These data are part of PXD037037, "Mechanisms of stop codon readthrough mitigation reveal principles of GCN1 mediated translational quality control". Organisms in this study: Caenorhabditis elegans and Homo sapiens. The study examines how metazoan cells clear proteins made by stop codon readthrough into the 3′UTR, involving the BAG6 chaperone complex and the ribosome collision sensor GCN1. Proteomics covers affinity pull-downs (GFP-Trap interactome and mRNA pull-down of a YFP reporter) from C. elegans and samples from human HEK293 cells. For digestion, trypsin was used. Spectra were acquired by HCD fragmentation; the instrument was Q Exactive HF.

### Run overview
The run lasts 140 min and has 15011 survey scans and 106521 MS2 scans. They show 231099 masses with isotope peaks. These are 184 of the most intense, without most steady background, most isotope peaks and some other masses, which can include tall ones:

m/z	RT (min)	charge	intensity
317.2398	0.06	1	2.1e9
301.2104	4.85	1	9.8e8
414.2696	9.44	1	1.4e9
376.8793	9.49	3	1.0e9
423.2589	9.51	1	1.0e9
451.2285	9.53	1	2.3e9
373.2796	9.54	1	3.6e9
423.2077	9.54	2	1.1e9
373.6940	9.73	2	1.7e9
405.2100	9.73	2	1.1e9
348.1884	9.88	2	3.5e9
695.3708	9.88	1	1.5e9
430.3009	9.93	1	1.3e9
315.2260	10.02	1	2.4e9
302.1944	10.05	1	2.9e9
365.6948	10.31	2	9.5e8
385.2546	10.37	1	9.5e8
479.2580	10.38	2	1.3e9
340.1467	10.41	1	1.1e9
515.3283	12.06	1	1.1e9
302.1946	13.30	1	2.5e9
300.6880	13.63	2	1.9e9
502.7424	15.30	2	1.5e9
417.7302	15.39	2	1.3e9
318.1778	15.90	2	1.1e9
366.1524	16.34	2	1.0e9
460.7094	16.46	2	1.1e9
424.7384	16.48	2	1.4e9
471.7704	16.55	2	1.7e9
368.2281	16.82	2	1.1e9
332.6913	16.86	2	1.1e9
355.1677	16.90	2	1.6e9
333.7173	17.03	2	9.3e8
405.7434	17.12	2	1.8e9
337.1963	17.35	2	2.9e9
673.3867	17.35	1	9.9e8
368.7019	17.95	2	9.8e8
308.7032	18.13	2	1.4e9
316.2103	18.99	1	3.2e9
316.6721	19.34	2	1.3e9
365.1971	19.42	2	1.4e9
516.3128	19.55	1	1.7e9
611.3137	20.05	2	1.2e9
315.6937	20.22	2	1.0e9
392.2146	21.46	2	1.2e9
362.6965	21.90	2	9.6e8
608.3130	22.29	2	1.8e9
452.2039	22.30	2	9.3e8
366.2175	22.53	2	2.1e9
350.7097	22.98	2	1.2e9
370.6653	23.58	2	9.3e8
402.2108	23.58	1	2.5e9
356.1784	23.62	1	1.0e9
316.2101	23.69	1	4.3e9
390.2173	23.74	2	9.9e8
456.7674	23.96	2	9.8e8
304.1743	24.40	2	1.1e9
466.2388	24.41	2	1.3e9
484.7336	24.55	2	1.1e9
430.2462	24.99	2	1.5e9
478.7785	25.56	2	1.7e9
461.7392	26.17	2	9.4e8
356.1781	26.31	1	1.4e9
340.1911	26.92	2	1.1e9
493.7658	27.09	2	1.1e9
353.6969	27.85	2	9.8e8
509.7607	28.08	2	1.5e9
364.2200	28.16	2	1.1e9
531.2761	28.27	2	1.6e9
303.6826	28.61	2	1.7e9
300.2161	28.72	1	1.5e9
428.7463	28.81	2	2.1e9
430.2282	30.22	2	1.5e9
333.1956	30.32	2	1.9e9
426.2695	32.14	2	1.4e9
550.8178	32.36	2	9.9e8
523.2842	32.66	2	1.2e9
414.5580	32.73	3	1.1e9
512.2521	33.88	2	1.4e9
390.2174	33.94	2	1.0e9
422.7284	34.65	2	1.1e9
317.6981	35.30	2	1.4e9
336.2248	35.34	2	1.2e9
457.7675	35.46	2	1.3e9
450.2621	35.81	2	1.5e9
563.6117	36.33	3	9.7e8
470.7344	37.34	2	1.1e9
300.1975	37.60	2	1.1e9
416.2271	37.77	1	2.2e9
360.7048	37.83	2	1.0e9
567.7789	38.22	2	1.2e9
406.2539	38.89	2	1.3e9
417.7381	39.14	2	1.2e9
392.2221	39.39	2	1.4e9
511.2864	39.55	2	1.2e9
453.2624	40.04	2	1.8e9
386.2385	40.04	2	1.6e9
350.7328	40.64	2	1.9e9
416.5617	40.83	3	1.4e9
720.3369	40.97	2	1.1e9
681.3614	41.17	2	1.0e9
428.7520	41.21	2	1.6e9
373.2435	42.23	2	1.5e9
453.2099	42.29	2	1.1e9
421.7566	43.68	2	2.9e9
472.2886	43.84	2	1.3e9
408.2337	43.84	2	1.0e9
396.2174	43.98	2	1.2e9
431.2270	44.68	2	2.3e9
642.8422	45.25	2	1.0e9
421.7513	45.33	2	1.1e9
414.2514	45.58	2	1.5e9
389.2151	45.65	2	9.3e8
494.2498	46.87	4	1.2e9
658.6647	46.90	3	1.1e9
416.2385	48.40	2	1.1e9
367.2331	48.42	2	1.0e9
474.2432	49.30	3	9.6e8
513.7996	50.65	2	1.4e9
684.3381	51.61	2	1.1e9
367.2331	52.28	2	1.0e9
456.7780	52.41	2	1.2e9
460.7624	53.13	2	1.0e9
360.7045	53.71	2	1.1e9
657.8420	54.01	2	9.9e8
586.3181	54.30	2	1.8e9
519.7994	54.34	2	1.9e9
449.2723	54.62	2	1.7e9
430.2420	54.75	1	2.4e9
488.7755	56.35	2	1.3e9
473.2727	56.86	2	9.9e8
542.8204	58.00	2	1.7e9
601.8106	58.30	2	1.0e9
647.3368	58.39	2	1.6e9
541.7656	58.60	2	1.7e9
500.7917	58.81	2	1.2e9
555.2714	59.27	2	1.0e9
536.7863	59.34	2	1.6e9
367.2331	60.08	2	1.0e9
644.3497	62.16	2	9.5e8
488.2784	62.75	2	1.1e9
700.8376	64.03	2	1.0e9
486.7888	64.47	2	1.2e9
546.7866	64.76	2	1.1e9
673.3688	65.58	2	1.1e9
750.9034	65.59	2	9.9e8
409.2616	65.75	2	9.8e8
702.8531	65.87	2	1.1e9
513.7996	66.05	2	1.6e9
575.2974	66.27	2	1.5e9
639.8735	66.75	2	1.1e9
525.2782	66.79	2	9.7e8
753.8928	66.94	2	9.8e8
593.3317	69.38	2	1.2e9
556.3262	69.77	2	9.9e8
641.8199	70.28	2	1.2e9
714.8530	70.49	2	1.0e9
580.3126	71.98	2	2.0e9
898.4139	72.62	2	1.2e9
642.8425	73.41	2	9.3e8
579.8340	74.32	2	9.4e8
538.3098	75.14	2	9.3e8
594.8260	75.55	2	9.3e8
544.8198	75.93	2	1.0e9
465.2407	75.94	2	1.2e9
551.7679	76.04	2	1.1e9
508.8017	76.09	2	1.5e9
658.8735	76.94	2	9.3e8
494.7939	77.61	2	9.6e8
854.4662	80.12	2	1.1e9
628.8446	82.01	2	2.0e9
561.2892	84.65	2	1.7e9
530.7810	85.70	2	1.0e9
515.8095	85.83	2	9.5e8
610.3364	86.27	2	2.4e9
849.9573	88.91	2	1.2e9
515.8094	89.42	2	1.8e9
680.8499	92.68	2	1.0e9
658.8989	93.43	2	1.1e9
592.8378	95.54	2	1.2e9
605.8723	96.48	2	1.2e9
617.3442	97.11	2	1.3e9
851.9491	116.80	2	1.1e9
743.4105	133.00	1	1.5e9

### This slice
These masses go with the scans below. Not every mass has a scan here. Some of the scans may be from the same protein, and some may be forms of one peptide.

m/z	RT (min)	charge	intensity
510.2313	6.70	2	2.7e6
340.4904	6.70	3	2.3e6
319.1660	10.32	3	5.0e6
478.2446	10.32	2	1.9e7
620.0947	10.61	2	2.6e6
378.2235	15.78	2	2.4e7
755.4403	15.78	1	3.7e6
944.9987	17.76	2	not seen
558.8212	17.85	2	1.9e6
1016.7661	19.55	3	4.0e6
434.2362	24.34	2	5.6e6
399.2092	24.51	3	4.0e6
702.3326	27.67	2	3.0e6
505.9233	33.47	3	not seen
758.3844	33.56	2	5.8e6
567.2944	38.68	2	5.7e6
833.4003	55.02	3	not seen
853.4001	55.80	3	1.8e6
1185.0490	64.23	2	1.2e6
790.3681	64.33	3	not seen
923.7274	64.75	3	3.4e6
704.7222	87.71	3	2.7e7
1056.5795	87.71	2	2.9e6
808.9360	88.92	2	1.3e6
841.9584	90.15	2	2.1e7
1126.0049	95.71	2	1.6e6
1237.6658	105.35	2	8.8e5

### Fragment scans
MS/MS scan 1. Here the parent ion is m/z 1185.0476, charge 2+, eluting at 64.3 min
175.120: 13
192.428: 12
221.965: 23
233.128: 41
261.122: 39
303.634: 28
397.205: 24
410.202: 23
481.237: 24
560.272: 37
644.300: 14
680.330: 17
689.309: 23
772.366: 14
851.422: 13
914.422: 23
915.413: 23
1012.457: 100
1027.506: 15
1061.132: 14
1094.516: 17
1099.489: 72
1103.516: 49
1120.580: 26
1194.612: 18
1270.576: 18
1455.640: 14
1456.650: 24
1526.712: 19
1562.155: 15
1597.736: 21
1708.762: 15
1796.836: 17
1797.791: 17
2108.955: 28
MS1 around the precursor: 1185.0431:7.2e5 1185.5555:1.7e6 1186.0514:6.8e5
Fragment matches: [(397.205, "y3 +SYK"), (560.272, "y4 +Y"), (689.309, "y5 +E"), (915.413, "y7 +PE"), (1012.457, "y8 +P"), (1099.489, "y9 +S"), (1455.640, "y12 +LQD"), (1526.712, "y13 +A"), (1597.736, "y14 +A"), (1796.836, "y16 +AQ"), (2108.955, "y19 +PSQ"), (1103.516, "y20++ +P"), (261.122, "b2 +YP"), (644.300, "b6"), (772.366, "b7 +Q"), (914.422, "b9 +AA"), (1027.506, "b10 +L"), (1708.762, "y15-NH3"), (1094.516, "y20-H2O++"), (233.128, "a2"), (410.202, "PPSQ internal"), (481.237, "PPSQA internal"), (1456.650, "y12 isotope")]
Putative IDs:
* YPPSQAQAALQDSPPEEYSYK 0.99
From: Choline/ethanolamine transporter FLVCR1 (FLVCR1, Q9Y5Y0, Homo sapiens)

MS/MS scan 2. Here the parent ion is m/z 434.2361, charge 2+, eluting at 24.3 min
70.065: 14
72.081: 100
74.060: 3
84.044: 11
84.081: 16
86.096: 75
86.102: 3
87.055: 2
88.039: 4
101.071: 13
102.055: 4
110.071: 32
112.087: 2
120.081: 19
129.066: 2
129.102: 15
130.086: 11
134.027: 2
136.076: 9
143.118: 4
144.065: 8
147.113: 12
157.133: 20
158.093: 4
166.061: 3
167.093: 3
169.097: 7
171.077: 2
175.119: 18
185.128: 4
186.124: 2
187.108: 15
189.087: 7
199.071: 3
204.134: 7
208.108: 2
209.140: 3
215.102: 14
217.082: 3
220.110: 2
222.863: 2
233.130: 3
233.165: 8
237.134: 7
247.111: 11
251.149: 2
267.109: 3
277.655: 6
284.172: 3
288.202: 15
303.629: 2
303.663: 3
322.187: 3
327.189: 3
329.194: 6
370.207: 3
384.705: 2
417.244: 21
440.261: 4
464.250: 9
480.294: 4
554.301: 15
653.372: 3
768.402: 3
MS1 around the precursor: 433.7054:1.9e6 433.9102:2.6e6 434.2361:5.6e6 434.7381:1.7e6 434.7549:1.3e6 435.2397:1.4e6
Fragment matches: [(175.119, "y1 +R"), (288.202, "y2 +L"), (417.244, "y3 +E"), (554.301, "y4 +H"), (277.655, "y4++"), (653.372, "y5 +V"), (327.189, "y5++"), (768.402, "y6 +D"), (384.705, "y6++"), (215.102, "b2 +VD"), (158.093, "y1-NH3"), (187.108, "a2"), (209.140, "VH-CO internal"), (237.134, "VH internal"), (267.109, "HE internal"), (72.081, "immonium V"), (84.044, "immonium E-H2O"), (86.096, "immonium L/I"), (88.039, "immonium D"), (102.055, "immonium E"), (110.071, "immonium H"), (112.087, "immonium R-NH3")]
Putative IDs:
* VDVHELR 0.99
From: Mitochondrial adenyl nucleotide antiporter SLC25A23 (SLC25A23, Q9BV35, Homo sapiens)

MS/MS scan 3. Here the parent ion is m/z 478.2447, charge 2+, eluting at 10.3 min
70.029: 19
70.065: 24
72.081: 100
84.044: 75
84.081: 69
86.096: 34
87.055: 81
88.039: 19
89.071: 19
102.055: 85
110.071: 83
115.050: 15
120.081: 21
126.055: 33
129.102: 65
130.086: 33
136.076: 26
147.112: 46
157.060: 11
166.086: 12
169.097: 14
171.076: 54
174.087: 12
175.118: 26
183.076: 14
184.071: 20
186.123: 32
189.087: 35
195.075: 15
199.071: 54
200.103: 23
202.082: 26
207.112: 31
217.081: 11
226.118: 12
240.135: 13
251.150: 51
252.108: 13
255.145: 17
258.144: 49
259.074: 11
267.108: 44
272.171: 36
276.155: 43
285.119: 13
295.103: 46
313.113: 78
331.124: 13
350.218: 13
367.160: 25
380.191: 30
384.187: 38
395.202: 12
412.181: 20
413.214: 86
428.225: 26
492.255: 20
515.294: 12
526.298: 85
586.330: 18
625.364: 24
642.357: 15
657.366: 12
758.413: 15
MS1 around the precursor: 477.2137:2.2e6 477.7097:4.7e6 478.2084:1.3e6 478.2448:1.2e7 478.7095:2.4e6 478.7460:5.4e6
Fragment matches: [(147.112, "y1 +K"), (276.155, "y2 +E"), (413.214, "y3 +H"), (526.298, "y4 +L"), (625.364, "y5 +V"), (217.081, "b2 +ES"), (331.124, "b3 +N"), (129.102, "y1-H2O"), (130.086, "y1-NH3"), (258.144, "y2-H2O"), (395.202, "y3-H2O"), (199.071, "b2-H2O"), (313.113, "b3-H2O"), (412.181, "b4-H2O"), (102.055, "a1"), (189.087, "a2"), (174.087, "SN-CO internal"), (184.071, "SN-H2O internal"), (202.082, "SN internal"), (251.150, "LH internal"), (267.108, "HE internal"), (350.218, "VLH internal"), (380.191, "LHE internal"), (72.081, "immonium V"), (84.044, "immonium E-H2O"), (84.081, "immonium K-NH3"), (86.096, "immonium L/I"), (87.055, "immonium N"), (110.071, "immonium H")]
Putative IDs:
* ESNVLHEK 0.99
From: Golgi-resident adenosine 3',5'-bisphosphate 3'-phosphatase (BPNT2, Q9NX62, Homo sapiens)

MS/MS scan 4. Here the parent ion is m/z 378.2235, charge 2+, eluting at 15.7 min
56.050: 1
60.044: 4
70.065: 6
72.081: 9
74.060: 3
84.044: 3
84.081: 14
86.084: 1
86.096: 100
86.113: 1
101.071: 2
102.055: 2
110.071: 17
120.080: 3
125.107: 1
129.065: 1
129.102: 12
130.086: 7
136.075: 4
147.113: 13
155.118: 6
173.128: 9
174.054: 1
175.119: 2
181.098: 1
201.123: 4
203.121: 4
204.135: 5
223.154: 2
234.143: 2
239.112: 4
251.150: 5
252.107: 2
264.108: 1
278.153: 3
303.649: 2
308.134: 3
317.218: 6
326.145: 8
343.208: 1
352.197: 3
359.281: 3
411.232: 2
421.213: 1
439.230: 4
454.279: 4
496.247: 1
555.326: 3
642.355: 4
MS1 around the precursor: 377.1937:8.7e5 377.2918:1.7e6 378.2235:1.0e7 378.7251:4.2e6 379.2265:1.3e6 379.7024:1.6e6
Fragment matches: [(147.113, "y1 +K"), (204.135, "y2 +G"), (317.218, "y3 +L"), (454.279, "y4 +H"), (555.326, "y5 +T"), (642.355, "y6 +S"), (201.123, "b2 +LS"), (439.230, "b4 +TH"), (129.102, "y1-H2O"), (130.086, "y1-NH3"), (421.213, "b4-H2O"), (173.128, "a2"), (411.232, "a4"), (223.154, "HL-CO internal"), (239.112, "TH internal"), (251.150, "HL internal"), (308.134, "STH-H2O internal"), (326.145, "STH internal"), (352.197, "THL internal"), (60.044, "immonium S"), (74.060, "immonium T"), (84.081, "immonium K-NH3"), (86.096, "immonium L/I"), (110.071, "immonium H")]
Putative IDs:
* LSTHLGK 0.99
From: Transmembrane protein 65 (TMEM65, Q6PI78, Homo sapiens)

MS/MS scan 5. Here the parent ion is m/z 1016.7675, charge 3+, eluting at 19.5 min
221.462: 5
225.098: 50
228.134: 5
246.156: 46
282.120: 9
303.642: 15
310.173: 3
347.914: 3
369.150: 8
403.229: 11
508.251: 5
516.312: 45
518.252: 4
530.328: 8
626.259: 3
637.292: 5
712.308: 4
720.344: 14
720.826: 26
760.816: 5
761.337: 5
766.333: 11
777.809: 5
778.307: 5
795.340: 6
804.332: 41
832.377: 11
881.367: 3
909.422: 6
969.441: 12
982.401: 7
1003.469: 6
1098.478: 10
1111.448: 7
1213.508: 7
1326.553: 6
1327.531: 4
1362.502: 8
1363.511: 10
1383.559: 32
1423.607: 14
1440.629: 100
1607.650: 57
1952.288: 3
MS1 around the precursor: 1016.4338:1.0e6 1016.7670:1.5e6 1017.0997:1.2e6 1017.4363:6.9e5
Fragment matches: no ion series assigned
Putative IDs: no confident match

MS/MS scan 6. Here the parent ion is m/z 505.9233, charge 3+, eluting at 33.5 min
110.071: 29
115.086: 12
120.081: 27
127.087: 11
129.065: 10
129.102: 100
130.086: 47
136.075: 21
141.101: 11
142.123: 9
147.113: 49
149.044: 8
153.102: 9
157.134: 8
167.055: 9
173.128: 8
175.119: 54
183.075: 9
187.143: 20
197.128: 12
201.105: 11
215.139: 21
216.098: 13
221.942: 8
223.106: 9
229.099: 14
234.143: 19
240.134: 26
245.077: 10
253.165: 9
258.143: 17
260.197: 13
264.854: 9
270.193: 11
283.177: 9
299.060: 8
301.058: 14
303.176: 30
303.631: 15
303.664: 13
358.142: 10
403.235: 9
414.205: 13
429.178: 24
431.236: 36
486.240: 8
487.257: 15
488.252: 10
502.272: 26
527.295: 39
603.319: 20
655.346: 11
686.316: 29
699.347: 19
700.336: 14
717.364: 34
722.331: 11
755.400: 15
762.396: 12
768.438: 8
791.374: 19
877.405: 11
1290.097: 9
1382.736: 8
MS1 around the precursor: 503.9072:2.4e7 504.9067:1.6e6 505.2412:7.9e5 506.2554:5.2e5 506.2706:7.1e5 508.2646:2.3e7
Fragment matches: [(175.119, "y1 +R"), (303.176, "y3 +GA"), (431.236, "y4 +Q"), (502.272, "y5 +A"), (603.319, "y6 +T"), (717.364, "y7 +N"), (258.143, "b2 +KE"), (486.240, "b4 +PM"), (686.316, "b6 +EA"), (414.205, "y4-NH3"), (699.347, "y7-H2O"), (700.336, "y7-NH3"), (240.134, "b2-H2O"), (358.142, "EPM internal"), (429.178, "PMEA internal")]
Putative IDs:
* KEPMEALNTAQGAR 0.99
From: Transmembrane protein 65 (TMEM65, Q6PI78, Homo sapiens)

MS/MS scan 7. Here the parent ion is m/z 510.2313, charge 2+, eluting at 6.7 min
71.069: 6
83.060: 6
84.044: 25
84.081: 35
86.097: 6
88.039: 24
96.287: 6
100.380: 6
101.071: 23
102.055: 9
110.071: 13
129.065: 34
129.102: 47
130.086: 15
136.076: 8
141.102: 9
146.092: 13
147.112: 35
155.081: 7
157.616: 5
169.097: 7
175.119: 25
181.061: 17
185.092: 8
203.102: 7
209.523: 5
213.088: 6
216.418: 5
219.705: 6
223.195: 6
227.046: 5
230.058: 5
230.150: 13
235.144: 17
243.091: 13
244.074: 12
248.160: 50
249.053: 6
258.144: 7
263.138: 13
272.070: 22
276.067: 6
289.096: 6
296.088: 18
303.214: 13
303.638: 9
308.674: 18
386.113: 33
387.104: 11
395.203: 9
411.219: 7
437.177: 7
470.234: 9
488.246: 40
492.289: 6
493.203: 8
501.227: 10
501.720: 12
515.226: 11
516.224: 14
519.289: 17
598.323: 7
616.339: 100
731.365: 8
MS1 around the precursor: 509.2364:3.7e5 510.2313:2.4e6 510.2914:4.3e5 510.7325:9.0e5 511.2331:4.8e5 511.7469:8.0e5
Fragment matches: [(147.112, "y1 +K"), (303.214, "y2 +R"), (519.289, "y4 +SE"), (616.339, "y5 +P"), (308.674, "y5++"), (731.365, "y6 +D"), (289.096, "b2 +QC(cam)"), (437.177, "b7++"), (129.102, "y1-H2O"), (130.086, "y1-NH3"), (598.323, "y5-H2O"), (272.070, "b2-NH3"), (386.113, "b3-H2O"), (101.071, "a1"), (501.227, "p-H2O++"), (501.720, "p-NH3++"), (470.234, "PSER internal"), (84.044, "immonium E-H2O"), (84.081, "immonium K-NH3"), (88.039, "immonium D"), (102.055, "immonium E")]
Putative IDs:
* QC(cam)DPSERK 0.98
From: Mitochondrial amidoxime-reducing component 1 (MTARC1, Q5VT66, Homo sapiens)

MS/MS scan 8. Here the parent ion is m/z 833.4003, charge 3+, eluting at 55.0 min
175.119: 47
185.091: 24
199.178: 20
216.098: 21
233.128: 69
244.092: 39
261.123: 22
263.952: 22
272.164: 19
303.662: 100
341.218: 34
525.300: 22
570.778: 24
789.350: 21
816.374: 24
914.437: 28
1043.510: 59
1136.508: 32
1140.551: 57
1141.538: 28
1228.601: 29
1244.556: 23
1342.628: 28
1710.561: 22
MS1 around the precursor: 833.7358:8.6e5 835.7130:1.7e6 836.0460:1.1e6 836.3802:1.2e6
Fragment matches: [(525.300, "y4"), (1043.510, "y8"), (1140.551, "y9 +P"), (570.778, "y9++"), (1342.628, "y11 +DS"), (261.123, "b2 +YP"), (914.437, "b9"), (233.128, "a2")]
Putative IDs:
* YPPSQAQAALQDSPPEEYSYKK as its M+1 isotope 0.90
From: Choline/ethanolamine transporter FLVCR1 (FLVCR1, Q9Y5Y0, Homo sapiens)

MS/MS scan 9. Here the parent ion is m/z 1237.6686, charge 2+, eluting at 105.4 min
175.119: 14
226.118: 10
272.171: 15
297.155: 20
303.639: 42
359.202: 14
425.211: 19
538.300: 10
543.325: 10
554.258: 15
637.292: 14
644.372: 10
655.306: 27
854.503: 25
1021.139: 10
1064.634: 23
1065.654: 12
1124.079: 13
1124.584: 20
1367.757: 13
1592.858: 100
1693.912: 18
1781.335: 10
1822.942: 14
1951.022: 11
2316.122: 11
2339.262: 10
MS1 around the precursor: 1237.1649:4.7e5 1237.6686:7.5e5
Fragment matches: [(175.119, "y1 +R"), (272.171, "y2 +P"), (359.202, "y3 +S"), (543.325, "y5 +AL"), (644.372, "y6 +T"), (854.503, "y8 +PL"), (1064.634, "y10 +PL"), (1367.757, "y13 +ESS"), (1592.858, "y16 +PGA"), (1693.912, "y17 +T"), (1822.942, "y18 +E"), (1951.022, "y20 +GA"), (1124.079, "y24++"), (226.118, "PAG internal"), (297.155, "PAGA internal"), (425.211, "PAGAGA internal"), (1124.584, "y24++ isotope")]
Putative IDs:
* LLPAGAGAETPGAESSPLPLTALSPR as its M+1 isotope 0.99
From: Choline/ethanolamine transporter FLVCR1 (FLVCR1, Q9Y5Y0, Homo sapiens)

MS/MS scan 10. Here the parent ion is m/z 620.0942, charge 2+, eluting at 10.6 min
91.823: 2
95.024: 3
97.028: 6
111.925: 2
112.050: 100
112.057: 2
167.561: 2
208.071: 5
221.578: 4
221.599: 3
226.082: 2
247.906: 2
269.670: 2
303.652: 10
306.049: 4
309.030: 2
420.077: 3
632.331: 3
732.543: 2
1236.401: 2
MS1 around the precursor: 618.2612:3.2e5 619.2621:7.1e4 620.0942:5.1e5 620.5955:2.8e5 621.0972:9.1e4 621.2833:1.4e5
Fragment matches: no ion series assigned
Putative IDs: unidentified

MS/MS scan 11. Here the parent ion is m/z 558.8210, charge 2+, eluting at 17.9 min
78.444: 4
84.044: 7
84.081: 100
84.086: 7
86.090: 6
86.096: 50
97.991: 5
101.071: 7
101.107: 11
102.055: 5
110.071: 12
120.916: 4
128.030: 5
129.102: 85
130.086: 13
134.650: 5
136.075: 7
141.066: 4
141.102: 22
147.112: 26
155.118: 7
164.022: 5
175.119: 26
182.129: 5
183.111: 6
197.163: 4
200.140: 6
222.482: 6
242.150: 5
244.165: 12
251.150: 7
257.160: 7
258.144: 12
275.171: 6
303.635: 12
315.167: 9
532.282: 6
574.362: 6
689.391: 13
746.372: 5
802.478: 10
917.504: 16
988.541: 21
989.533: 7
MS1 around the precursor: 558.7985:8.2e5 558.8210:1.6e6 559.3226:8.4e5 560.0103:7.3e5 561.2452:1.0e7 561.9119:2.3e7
Fragment matches: [(175.119, "y1 +R"), (574.362, "y4 +LTK(cam)"), (689.391, "y5 +D"), (802.478, "y6 +I"), (917.504, "y7 +D"), (988.541, "y8 +A"), (200.140, "b2 +KA"), (315.167, "b3 +D"), (182.129, "b2-H2O"), (183.111, "b2-NH3"), (101.107, "a1"), (84.081, "immonium K-NH3"), (86.096, "immonium L/I")]
Putative IDs:
* KADIDLTK(cam)R 0.70
From: Small ribosomal subunit protein uS13 (RPS18, P62269, Homo sapiens), if the peptide is right

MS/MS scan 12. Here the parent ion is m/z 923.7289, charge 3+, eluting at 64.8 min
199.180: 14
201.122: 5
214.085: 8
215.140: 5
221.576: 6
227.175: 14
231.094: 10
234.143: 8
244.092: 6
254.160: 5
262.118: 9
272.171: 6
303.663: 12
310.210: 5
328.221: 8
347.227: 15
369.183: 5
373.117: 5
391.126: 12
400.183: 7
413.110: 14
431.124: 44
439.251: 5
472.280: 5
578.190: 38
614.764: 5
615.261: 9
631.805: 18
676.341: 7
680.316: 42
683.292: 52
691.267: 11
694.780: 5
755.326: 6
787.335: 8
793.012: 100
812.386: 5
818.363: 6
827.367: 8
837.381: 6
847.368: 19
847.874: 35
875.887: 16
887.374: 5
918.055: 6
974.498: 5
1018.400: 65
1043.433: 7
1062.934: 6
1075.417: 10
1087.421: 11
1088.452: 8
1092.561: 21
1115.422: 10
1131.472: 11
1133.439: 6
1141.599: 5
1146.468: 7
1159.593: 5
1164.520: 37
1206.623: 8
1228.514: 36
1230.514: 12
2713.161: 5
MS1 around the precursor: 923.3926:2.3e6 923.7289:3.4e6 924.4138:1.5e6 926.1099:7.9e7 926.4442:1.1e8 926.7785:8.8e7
Fragment matches: [(683.292, "y5"), (1018.400, "y8 +GYD"), (1133.439, "y9 +N(deam)"), (755.326, "y12++ +YGR"), (847.368, "y14++ +AI"), (793.012, "y20+++"), (1075.417, "b9"), (1146.468, "b10 +A"), (818.363, "b14++"), (875.887, "b15++ +N(deam)"), (1043.433, "b18++ +GYD"), (1115.422, "y9-H2O"), (1131.472, "y19-H2O++"), (847.874, "y14++ isotope")]
Putative IDs:
* FEDPRDAEDAIYGRN(deam)GYDYGQC(cam)R as its M+1 isotope 0.60
From: Serine/arginine-rich splicing factor 9 (SRSF9, Q13242, Homo sapiens), if the peptide is right

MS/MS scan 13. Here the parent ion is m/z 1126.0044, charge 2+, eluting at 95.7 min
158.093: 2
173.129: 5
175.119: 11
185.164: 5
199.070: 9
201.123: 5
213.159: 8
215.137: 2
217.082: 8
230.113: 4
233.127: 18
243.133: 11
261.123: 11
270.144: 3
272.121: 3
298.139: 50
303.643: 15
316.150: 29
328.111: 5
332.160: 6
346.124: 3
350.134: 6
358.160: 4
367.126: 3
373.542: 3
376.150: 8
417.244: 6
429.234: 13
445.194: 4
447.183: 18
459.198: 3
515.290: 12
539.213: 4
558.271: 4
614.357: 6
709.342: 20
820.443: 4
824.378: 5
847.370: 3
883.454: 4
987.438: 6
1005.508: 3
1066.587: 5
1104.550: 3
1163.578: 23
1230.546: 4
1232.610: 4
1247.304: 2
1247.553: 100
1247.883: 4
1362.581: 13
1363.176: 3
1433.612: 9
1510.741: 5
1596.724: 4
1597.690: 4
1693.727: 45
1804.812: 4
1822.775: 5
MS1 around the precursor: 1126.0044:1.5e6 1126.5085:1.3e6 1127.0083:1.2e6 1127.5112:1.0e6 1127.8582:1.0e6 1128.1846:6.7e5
Fragment matches: [(175.119, "y1 +R"), (417.244, "y3 +IE"), (709.342, "y5 +YE"), (824.378, "y6 +D"), (987.438, "y7 +Y"), (1247.553, "y9 +PY"), (1362.581, "y10 +D"), (1433.612, "y11 +A"), (1693.727, "y13 +PY"), (847.370, "y13++"), (1822.775, "y14 +E"), (217.082, "b2 +DT"), (316.150, "b3 +V"), (429.234, "b4 +L"), (558.271, "b5 +E"), (158.093, "y1-NH3"), (1230.546, "y9-NH3"), (199.070, "b2-H2O"), (298.139, "b3-H2O"), (173.129, "TV-CO internal"), (185.164, "VL-CO internal"), (201.123, "TV internal"), (213.159, "VL internal"), (215.137, "LE-CO internal"), (233.127, "PY-CO internal"), (243.133, "LE internal"), (261.123, "PY internal"), (332.160, "PYA internal"), (350.134, "YAD internal"), (376.150, "DPY internal"), (447.183, "PYAD internal"), (539.213, "DPYY internal")]
Putative IDs:
* DTVLEPYADPYYDYEIER 0.99
From: Zinc finger CCCH domain-containing protein 18 (ZC3H18, Q86VM9, Homo sapiens)

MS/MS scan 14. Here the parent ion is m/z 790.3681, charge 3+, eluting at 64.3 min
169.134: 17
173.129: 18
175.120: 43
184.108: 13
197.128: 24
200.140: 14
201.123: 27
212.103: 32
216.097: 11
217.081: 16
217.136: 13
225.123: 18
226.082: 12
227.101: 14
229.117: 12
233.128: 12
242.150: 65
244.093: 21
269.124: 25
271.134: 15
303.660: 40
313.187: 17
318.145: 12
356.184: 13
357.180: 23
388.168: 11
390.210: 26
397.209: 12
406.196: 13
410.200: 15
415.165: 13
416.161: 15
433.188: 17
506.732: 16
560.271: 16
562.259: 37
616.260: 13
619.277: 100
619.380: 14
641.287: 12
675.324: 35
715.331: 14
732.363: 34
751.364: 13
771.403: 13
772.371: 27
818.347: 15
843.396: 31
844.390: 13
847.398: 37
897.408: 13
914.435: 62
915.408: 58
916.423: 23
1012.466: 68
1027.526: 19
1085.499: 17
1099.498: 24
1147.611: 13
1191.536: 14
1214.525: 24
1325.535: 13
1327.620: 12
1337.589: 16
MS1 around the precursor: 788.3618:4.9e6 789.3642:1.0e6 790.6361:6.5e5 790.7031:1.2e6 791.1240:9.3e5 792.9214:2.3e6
The same neutral mass as scan 1, at another charge and at about the same time. The peaks in common include scan 1's b7, b9, b10, y3, y4, y7, y8 and y9.
Fragment matches: [(397.209, "y3 +SYK"), (560.271, "y4 +Y"), (818.347, "y6 +EE"), (915.408, "y7 +P"), (1012.466, "y8 +P"), (506.732, "y8++"), (1099.498, "y9 +S"), (1214.525, "y10 +D"), (772.371, "b7"), (843.396, "b8 +A"), (914.435, "b9 +A"), (1027.526, "b10 +L"), (1325.535, "y11-NH3"), (897.408, "b9-NH3"), (233.128, "a2"), (313.187, "ALQ internal"), (357.180, "LQD internal"), (616.260, "PPEEY internal")]
Putative IDs:
* YPPSQAQAALQDSPPEEYSYK 0.99
From: Choline/ethanolamine transporter FLVCR1 (FLVCR1, Q9Y5Y0, Homo sapiens)

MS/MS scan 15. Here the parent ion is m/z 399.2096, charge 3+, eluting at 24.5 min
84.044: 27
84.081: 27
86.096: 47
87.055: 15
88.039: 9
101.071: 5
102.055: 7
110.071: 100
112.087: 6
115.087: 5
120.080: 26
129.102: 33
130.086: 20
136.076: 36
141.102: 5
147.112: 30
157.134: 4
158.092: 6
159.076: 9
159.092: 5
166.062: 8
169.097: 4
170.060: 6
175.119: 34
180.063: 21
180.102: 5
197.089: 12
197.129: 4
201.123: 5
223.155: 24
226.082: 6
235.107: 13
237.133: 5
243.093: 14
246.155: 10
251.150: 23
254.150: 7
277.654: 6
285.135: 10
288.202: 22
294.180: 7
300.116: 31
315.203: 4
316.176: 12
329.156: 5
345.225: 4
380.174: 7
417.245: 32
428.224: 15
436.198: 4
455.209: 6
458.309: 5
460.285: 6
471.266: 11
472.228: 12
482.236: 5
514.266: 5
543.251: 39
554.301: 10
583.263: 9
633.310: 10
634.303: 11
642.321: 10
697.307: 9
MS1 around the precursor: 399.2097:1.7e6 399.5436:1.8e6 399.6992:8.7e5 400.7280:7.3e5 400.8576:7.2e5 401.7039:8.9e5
Relative to scan 2, the neutral mass is about 328.15 Da heavier. Recurring here: that scan's y1, y2, y3, y4 and y4++. Moved by the same mass: scan 2's b2 to 543.251 (b5 here).
Fragment matches: [(175.119, "y1 +R"), (288.202, "y2 +L"), (417.245, "y3 +E"), (554.301, "y4 +H"), (277.654, "y4++"), (329.156, "b3 +DGR"), (428.224, "b4 +V"), (543.251, "b5 +D"), (642.321, "b6 +V"), (158.092, "y1-NH3"), (88.039, "a1"), (84.044, "immonium E-H2O"), (86.096, "immonium L/I"), (102.055, "immonium E"), (110.071, "immonium H"), (112.087, "immonium R-NH3")]
Putative IDs:
* DGRVDVHELR 0.99
From: Mitochondrial adenyl nucleotide antiporter SLC25A23 (SLC25A23, Q9BV35, Homo sapiens)

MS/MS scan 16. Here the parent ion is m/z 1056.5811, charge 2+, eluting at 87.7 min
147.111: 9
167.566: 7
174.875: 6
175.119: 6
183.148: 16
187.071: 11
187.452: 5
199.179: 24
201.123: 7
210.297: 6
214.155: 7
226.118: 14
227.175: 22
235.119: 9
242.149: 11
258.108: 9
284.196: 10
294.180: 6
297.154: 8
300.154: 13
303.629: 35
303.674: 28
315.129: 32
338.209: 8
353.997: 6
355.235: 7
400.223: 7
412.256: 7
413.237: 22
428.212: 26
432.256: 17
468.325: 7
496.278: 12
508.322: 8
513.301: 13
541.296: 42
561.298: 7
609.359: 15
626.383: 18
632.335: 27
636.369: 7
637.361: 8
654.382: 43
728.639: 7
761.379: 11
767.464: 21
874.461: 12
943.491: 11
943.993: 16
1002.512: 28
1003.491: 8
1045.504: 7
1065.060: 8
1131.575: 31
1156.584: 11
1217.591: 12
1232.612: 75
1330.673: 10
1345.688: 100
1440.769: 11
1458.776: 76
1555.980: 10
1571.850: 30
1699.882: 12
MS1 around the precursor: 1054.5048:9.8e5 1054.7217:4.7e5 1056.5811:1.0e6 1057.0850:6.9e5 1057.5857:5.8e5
Fragment matches: [(147.111, "y1 +K"), (432.256, "y3 +RE"), (561.298, "y4 +E"), (632.335, "y5 +A"), (761.379, "y6 +E"), (874.461, "y7 +L"), (1002.512, "y8 +Q"), (1131.575, "y9 +E"), (1232.612, "y10 +T"), (1345.688, "y11 +L"), (1458.776, "y12 +I"), (1571.850, "y13 +I"), (943.491, "y16++ +GEQ"), (227.175, "b2 +LL"), (284.196, "b3 +G"), (413.237, "b4 +E"), (541.296, "b5 +Q"), (654.382, "b6 +I"), (767.464, "b7 +I"), (1440.769, "y12-H2O"), (636.369, "b6-H2O"), (637.361, "b6-NH3"), (199.179, "a2"), (513.301, "a5"), (626.383, "a6"), (187.071, "GE internal"), (214.155, "QI-CO internal"), (242.149, "QI internal"), (258.108, "EQ internal"), (300.154, "LGE internal"), (315.129, "GEQ internal"), (355.235, "QII internal"), (428.212, "LGEQ internal"), (943.993, "y16++ isotope")]
Putative IDs:
* LLGEQIILTEQLEAEREK 0.99
From: Protein PET117 homolog, mitochondrial (PET117, Q6UWS5, Homo sapiens)

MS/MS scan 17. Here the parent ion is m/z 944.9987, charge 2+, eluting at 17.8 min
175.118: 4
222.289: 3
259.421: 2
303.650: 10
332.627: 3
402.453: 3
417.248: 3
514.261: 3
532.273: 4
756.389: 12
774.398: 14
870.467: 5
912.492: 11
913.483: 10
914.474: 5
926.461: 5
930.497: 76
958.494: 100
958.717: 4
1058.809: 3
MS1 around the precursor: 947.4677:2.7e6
Fragment matches: no ion series assigned
Putative IDs: unassigned

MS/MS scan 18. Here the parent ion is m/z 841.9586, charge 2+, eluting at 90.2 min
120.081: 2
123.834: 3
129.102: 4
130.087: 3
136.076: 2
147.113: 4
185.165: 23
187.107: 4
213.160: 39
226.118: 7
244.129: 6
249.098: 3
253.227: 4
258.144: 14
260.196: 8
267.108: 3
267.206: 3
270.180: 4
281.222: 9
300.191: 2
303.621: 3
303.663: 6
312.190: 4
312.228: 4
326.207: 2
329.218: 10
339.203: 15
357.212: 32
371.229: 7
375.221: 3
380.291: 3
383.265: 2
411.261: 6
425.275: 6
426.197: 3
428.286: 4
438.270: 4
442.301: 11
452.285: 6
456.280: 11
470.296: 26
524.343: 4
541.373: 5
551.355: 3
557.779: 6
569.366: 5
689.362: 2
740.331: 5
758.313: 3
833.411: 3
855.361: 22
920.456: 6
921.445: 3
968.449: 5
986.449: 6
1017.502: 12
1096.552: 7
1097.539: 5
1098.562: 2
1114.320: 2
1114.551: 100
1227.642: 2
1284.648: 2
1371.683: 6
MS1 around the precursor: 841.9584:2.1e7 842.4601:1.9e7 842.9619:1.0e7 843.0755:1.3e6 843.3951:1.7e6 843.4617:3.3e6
Fragment matches: [(147.113, "y1 +K"), (260.196, "y2 +L"), (375.221, "y3 +D"), (689.362, "y5 +WQ"), (833.411, "y7 +GS"), (920.456, "y8 +S"), (1017.502, "y9 +P"), (1114.551, "y10 +P"), (557.779, "y10++"), (1227.642, "y11 +L"), (1284.648, "y12 +G"), (1371.683, "y13 +S"), (213.160, "b2 +VL"), (312.228, "b3 +V"), (456.280, "b5 +SG"), (569.366, "b6 +L"), (129.102, "y1-H2O"), (130.087, "y1-NH3"), (357.212, "y3-H2O"), (1096.552, "y10-H2O"), (1097.539, "y10-NH3"), (438.270, "b5-H2O"), (551.355, "b6-H2O"), (185.165, "a2"), (428.286, "a5"), (541.373, "a6"), (187.107, "VS internal"), (226.118, "VSG-H2O internal"), (244.129, "VSG internal"), (258.144, "SGL internal"), (300.191, "LVS internal"), (426.197, "PPSGS internal")]
Putative IDs:
* VLVSGLPPSGSWQDLK 0.99
From: Serine/arginine-rich splicing factor 9 (SRSF9, Q13242, Homo sapiens)

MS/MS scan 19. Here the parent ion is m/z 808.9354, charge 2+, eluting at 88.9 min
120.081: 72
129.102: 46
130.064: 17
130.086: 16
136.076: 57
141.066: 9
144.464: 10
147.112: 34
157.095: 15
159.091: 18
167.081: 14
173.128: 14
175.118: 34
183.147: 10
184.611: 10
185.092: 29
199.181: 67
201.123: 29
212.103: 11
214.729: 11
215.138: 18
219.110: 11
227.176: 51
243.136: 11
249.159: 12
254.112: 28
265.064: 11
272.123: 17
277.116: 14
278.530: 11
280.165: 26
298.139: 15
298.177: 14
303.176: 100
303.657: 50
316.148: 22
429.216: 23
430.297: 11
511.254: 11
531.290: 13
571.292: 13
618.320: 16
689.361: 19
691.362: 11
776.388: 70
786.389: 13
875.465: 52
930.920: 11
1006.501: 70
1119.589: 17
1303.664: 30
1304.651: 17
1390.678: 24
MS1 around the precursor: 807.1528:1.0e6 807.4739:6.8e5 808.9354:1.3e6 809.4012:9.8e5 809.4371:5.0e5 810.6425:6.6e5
Fragment matches: [(175.118, "y1 +R"), (303.176, "y2 +Q"), (531.290, "y4 +ID"), (618.320, "y5 +S"), (689.361, "y6 +A"), (776.388, "y7 +S"), (875.465, "y8 +V"), (1006.501, "y9 +M"), (1119.589, "y10 +I"), (1303.664, "y12 +PS"), (1390.678, "y13 +S"), (227.176, "b2 +IL"), (199.181, "a2"), (167.081, "SP-H2O internal"), (173.128, "LS-CO internal"), (185.092, "SP internal"), (201.123, "LS internal"), (254.112, "SPS-H2O internal"), (272.123, "SPS internal"), (280.165, "LSP-H2O internal"), (298.139, "SID-H2O internal"), (298.177, "LSP internal"), (316.148, "SID internal"), (429.216, "PSIM internal")]
Putative IDs:
* ILSPSIMVSASIDQR 0.99
From: tRNA (34-2'-O)-methyltransferase regulator WDR6 (WDR6, Q9NNW5, Homo sapiens)

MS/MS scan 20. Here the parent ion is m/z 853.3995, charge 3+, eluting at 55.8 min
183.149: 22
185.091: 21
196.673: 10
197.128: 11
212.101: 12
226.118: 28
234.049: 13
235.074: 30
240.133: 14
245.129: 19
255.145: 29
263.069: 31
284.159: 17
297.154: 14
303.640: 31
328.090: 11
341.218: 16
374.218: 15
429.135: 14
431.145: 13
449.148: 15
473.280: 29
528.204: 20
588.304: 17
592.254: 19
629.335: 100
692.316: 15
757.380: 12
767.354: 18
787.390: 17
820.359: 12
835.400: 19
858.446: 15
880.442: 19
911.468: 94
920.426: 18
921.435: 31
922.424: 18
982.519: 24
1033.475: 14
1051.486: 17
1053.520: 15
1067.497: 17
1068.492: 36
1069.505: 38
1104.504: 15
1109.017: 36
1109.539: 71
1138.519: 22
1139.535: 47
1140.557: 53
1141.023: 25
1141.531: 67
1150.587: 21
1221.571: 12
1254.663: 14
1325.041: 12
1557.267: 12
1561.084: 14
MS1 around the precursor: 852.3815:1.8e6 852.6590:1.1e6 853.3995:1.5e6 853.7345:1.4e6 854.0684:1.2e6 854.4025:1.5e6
Fragment matches: no ion series assigned
Putative IDs: no confident match

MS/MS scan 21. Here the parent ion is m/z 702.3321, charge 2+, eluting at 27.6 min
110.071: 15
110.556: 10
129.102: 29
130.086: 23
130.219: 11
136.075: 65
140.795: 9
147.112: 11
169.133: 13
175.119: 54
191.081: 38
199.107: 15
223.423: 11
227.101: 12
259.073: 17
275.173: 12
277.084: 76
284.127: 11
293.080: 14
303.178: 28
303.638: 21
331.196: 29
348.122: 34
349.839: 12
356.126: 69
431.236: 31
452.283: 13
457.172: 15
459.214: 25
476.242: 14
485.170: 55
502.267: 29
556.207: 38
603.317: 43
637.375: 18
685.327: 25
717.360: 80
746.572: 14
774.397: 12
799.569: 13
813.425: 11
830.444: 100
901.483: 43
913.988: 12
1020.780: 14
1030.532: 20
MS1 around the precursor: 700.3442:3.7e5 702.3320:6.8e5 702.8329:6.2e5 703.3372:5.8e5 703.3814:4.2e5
Compared with scan 6, this peptide measures about 112.10 Da lighter. The peaks in common include that scan's y1, y3, y4, y5, y6 and y7.
Fragment matches: [(175.119, "y1 +R"), (303.178, "y3 +GA"), (431.236, "y4 +Q"), (502.267, "y5 +A"), (603.317, "y6 +T"), (717.360, "y7 +N"), (830.444, "y8 +L"), (901.483, "y9 +A"), (1030.532, "y10 +E"), (227.101, "b2 +EP"), (813.425, "y8-NH3"), (356.126, "b3-H2O"), (485.170, "b4-H2O"), (556.207, "b5-H2O"), (199.107, "a2"), (259.073, "M(ox)E-H2O internal"), (277.084, "M(ox)E internal"), (348.122, "M(ox)EA internal")]
Putative IDs:
* EPM(ox)EALNTAQGAR 0.99
From: Transmembrane protein 65 (TMEM65, Q6PI78, Homo sapiens)

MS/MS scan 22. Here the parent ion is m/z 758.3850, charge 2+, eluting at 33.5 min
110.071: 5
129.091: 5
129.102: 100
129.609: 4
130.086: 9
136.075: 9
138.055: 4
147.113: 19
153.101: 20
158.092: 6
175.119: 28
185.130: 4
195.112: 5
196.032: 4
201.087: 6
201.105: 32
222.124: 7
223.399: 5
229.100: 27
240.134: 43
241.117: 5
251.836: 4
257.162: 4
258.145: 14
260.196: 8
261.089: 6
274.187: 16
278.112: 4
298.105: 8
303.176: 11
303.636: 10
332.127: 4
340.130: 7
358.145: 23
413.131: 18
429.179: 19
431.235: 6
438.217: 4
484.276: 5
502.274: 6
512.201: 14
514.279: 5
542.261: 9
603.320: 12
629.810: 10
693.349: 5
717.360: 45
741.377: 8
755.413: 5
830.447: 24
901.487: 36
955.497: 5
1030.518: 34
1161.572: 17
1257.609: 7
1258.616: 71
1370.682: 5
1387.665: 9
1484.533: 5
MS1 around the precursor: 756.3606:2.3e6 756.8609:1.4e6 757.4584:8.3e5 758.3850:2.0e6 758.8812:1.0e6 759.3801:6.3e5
The same neutral mass as scan 6, in a different charge state and at about the same time. Shared peaks include scan 6's b2, y1, y3, y4, y5, y6 and y7.
Fragment matches: [(175.119, "y1 +R"), (303.176, "y3 +GA"), (431.235, "y4 +Q"), (502.274, "y5 +A"), (603.320, "y6 +T"), (717.360, "y7 +N"), (830.447, "y8 +L"), (901.487, "y9 +A"), (1030.518, "y10 +E"), (1161.572, "y11 +M"), (1258.616, "y12 +P"), (629.810, "y12++"), (1387.665, "y13 +E"), (258.145, "b2 +KE"), (158.092, "y1-NH3"), (240.134, "b2-H2O"), (241.117, "b2-NH3"), (185.130, "AL internal"), (201.087, "EA internal"), (201.105, "PM-CO internal"), (229.100, "PM internal"), (261.089, "ME internal"), (332.127, "MEA internal"), (340.130, "EPM-H2O internal"), (358.145, "EPM internal"), (429.179, "PMEA internal"), (542.261, "PMEAL internal")]
Putative IDs:
* KEPMEALNTAQGAR 0.99
From: Transmembrane protein 65 (TMEM65, Q6PI78, Homo sapiens)

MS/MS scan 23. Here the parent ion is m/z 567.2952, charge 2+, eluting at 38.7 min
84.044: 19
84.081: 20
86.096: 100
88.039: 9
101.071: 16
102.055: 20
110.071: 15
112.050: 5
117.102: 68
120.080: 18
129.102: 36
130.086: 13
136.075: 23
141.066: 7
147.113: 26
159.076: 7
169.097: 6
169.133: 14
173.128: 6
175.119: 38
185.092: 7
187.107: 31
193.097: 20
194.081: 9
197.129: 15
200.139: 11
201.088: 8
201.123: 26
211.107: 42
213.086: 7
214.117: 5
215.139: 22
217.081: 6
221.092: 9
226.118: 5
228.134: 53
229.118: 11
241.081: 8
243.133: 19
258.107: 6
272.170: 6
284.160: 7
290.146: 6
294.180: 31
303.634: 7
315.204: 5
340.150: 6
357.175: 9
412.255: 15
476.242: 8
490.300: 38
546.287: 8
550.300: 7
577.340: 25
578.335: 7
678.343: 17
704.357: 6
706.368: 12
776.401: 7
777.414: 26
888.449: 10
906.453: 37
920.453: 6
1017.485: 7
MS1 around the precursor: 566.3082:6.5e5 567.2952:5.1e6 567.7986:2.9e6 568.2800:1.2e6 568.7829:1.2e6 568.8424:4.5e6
Fragment matches: [(147.113, "y1 +K"), (294.180, "y2 +F"), (490.300, "y4 +PV"), (577.340, "y5 +S"), (706.368, "y6 +E"), (777.414, "y7 +A"), (906.453, "y8 +E"), (228.134, "b2 +VQ"), (357.175, "b3 +E"), (129.102, "y1-H2O"), (130.086, "y1-NH3"), (888.449, "y8-H2O"), (1017.485, "y9-NH3"), (211.107, "b2-NH3"), (340.150, "b3-NH3"), (200.139, "a2"), (284.160, "SPV internal"), (84.044, "immonium E-H2O"), (84.081, "immonium K-NH3"), (101.071, "immonium Q"), (102.055, "immonium E"), (120.080, "immonium F")]
Putative IDs:
* VQEAESPVFK 0.99
From: Sodium-dependent phosphate transporter 2 (SLC20A2, Q08357, Homo sapiens)

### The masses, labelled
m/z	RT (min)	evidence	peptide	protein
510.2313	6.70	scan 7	QC(cam)DPSERK	MTARC1
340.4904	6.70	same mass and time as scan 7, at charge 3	QC(cam)DPSERK	MTARC1
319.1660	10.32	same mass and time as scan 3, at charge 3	ESNVLHEK	BPNT2
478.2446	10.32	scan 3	ESNVLHEK	BPNT2
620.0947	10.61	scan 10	unknown	-
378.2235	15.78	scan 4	LSTHLGK	TMEM65
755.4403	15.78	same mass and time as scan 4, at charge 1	LSTHLGK	TMEM65
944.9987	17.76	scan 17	unknown	-
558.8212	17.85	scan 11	KADIDLTK(cam)R (uncertain)	RPS18, if the peptide is right
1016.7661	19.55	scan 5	unknown	-
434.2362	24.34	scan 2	VDVHELR	SLC25A23
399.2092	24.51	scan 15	DGRVDVHELR	SLC25A23
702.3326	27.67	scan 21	EPM(ox)EALNTAQGAR	TMEM65
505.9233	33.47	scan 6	KEPMEALNTAQGAR	TMEM65
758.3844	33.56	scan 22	KEPMEALNTAQGAR	TMEM65
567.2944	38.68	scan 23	VQEAESPVFK	SLC20A2
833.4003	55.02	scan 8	YPPSQAQAALQDSPPEEYSYKK as its M+1 isotope	FLVCR1
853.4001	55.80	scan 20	unknown	-
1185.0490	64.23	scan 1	YPPSQAQAALQDSPPEEYSYK	FLVCR1
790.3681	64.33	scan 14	YPPSQAQAALQDSPPEEYSYK	FLVCR1
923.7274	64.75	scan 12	FEDPRDAEDAIYGRN(deam)GYDYGQC(cam)R as its M+1 isotope (uncertain)	SRSF9, if the peptide is right
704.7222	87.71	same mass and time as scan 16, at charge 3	LLGEQIILTEQLEAEREK	PET117
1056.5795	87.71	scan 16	LLGEQIILTEQLEAEREK	PET117
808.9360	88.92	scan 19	ILSPSIMVSASIDQR	WDR6
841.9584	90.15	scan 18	VLVSGLPPSGSWQDLK	SRSF9
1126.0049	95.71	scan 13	DTVLEPYADPYYDYEIER	ZC3H18
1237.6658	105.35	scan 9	LLPAGAGAETPGAESSPLPLTALSPR as its M+1 isotope	FLVCR1

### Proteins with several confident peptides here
- Scans 1, 8, 9 and 14: 3 peptides of Choline/ethanolamine transporter FLVCR1 (FLVCR1, Q9Y5Y0, Homo sapiens). These scans cover residues 81-106 and 302-323 of its 555 residues.
- Scans 2 and 15: 2 peptides of Mitochondrial adenyl nucleotide antiporter SLC25A23 (SLC25A23, Q9BV35, Homo sapiens). These scans cover residues 26-35 of its 468 residues.
- Scans 4, 6, 21 and 22: 3 peptides of Transmembrane protein 65 (TMEM65, Q6PI78, Homo sapiens). These scans cover residues 60-73 and 203-209 of its 240 residues.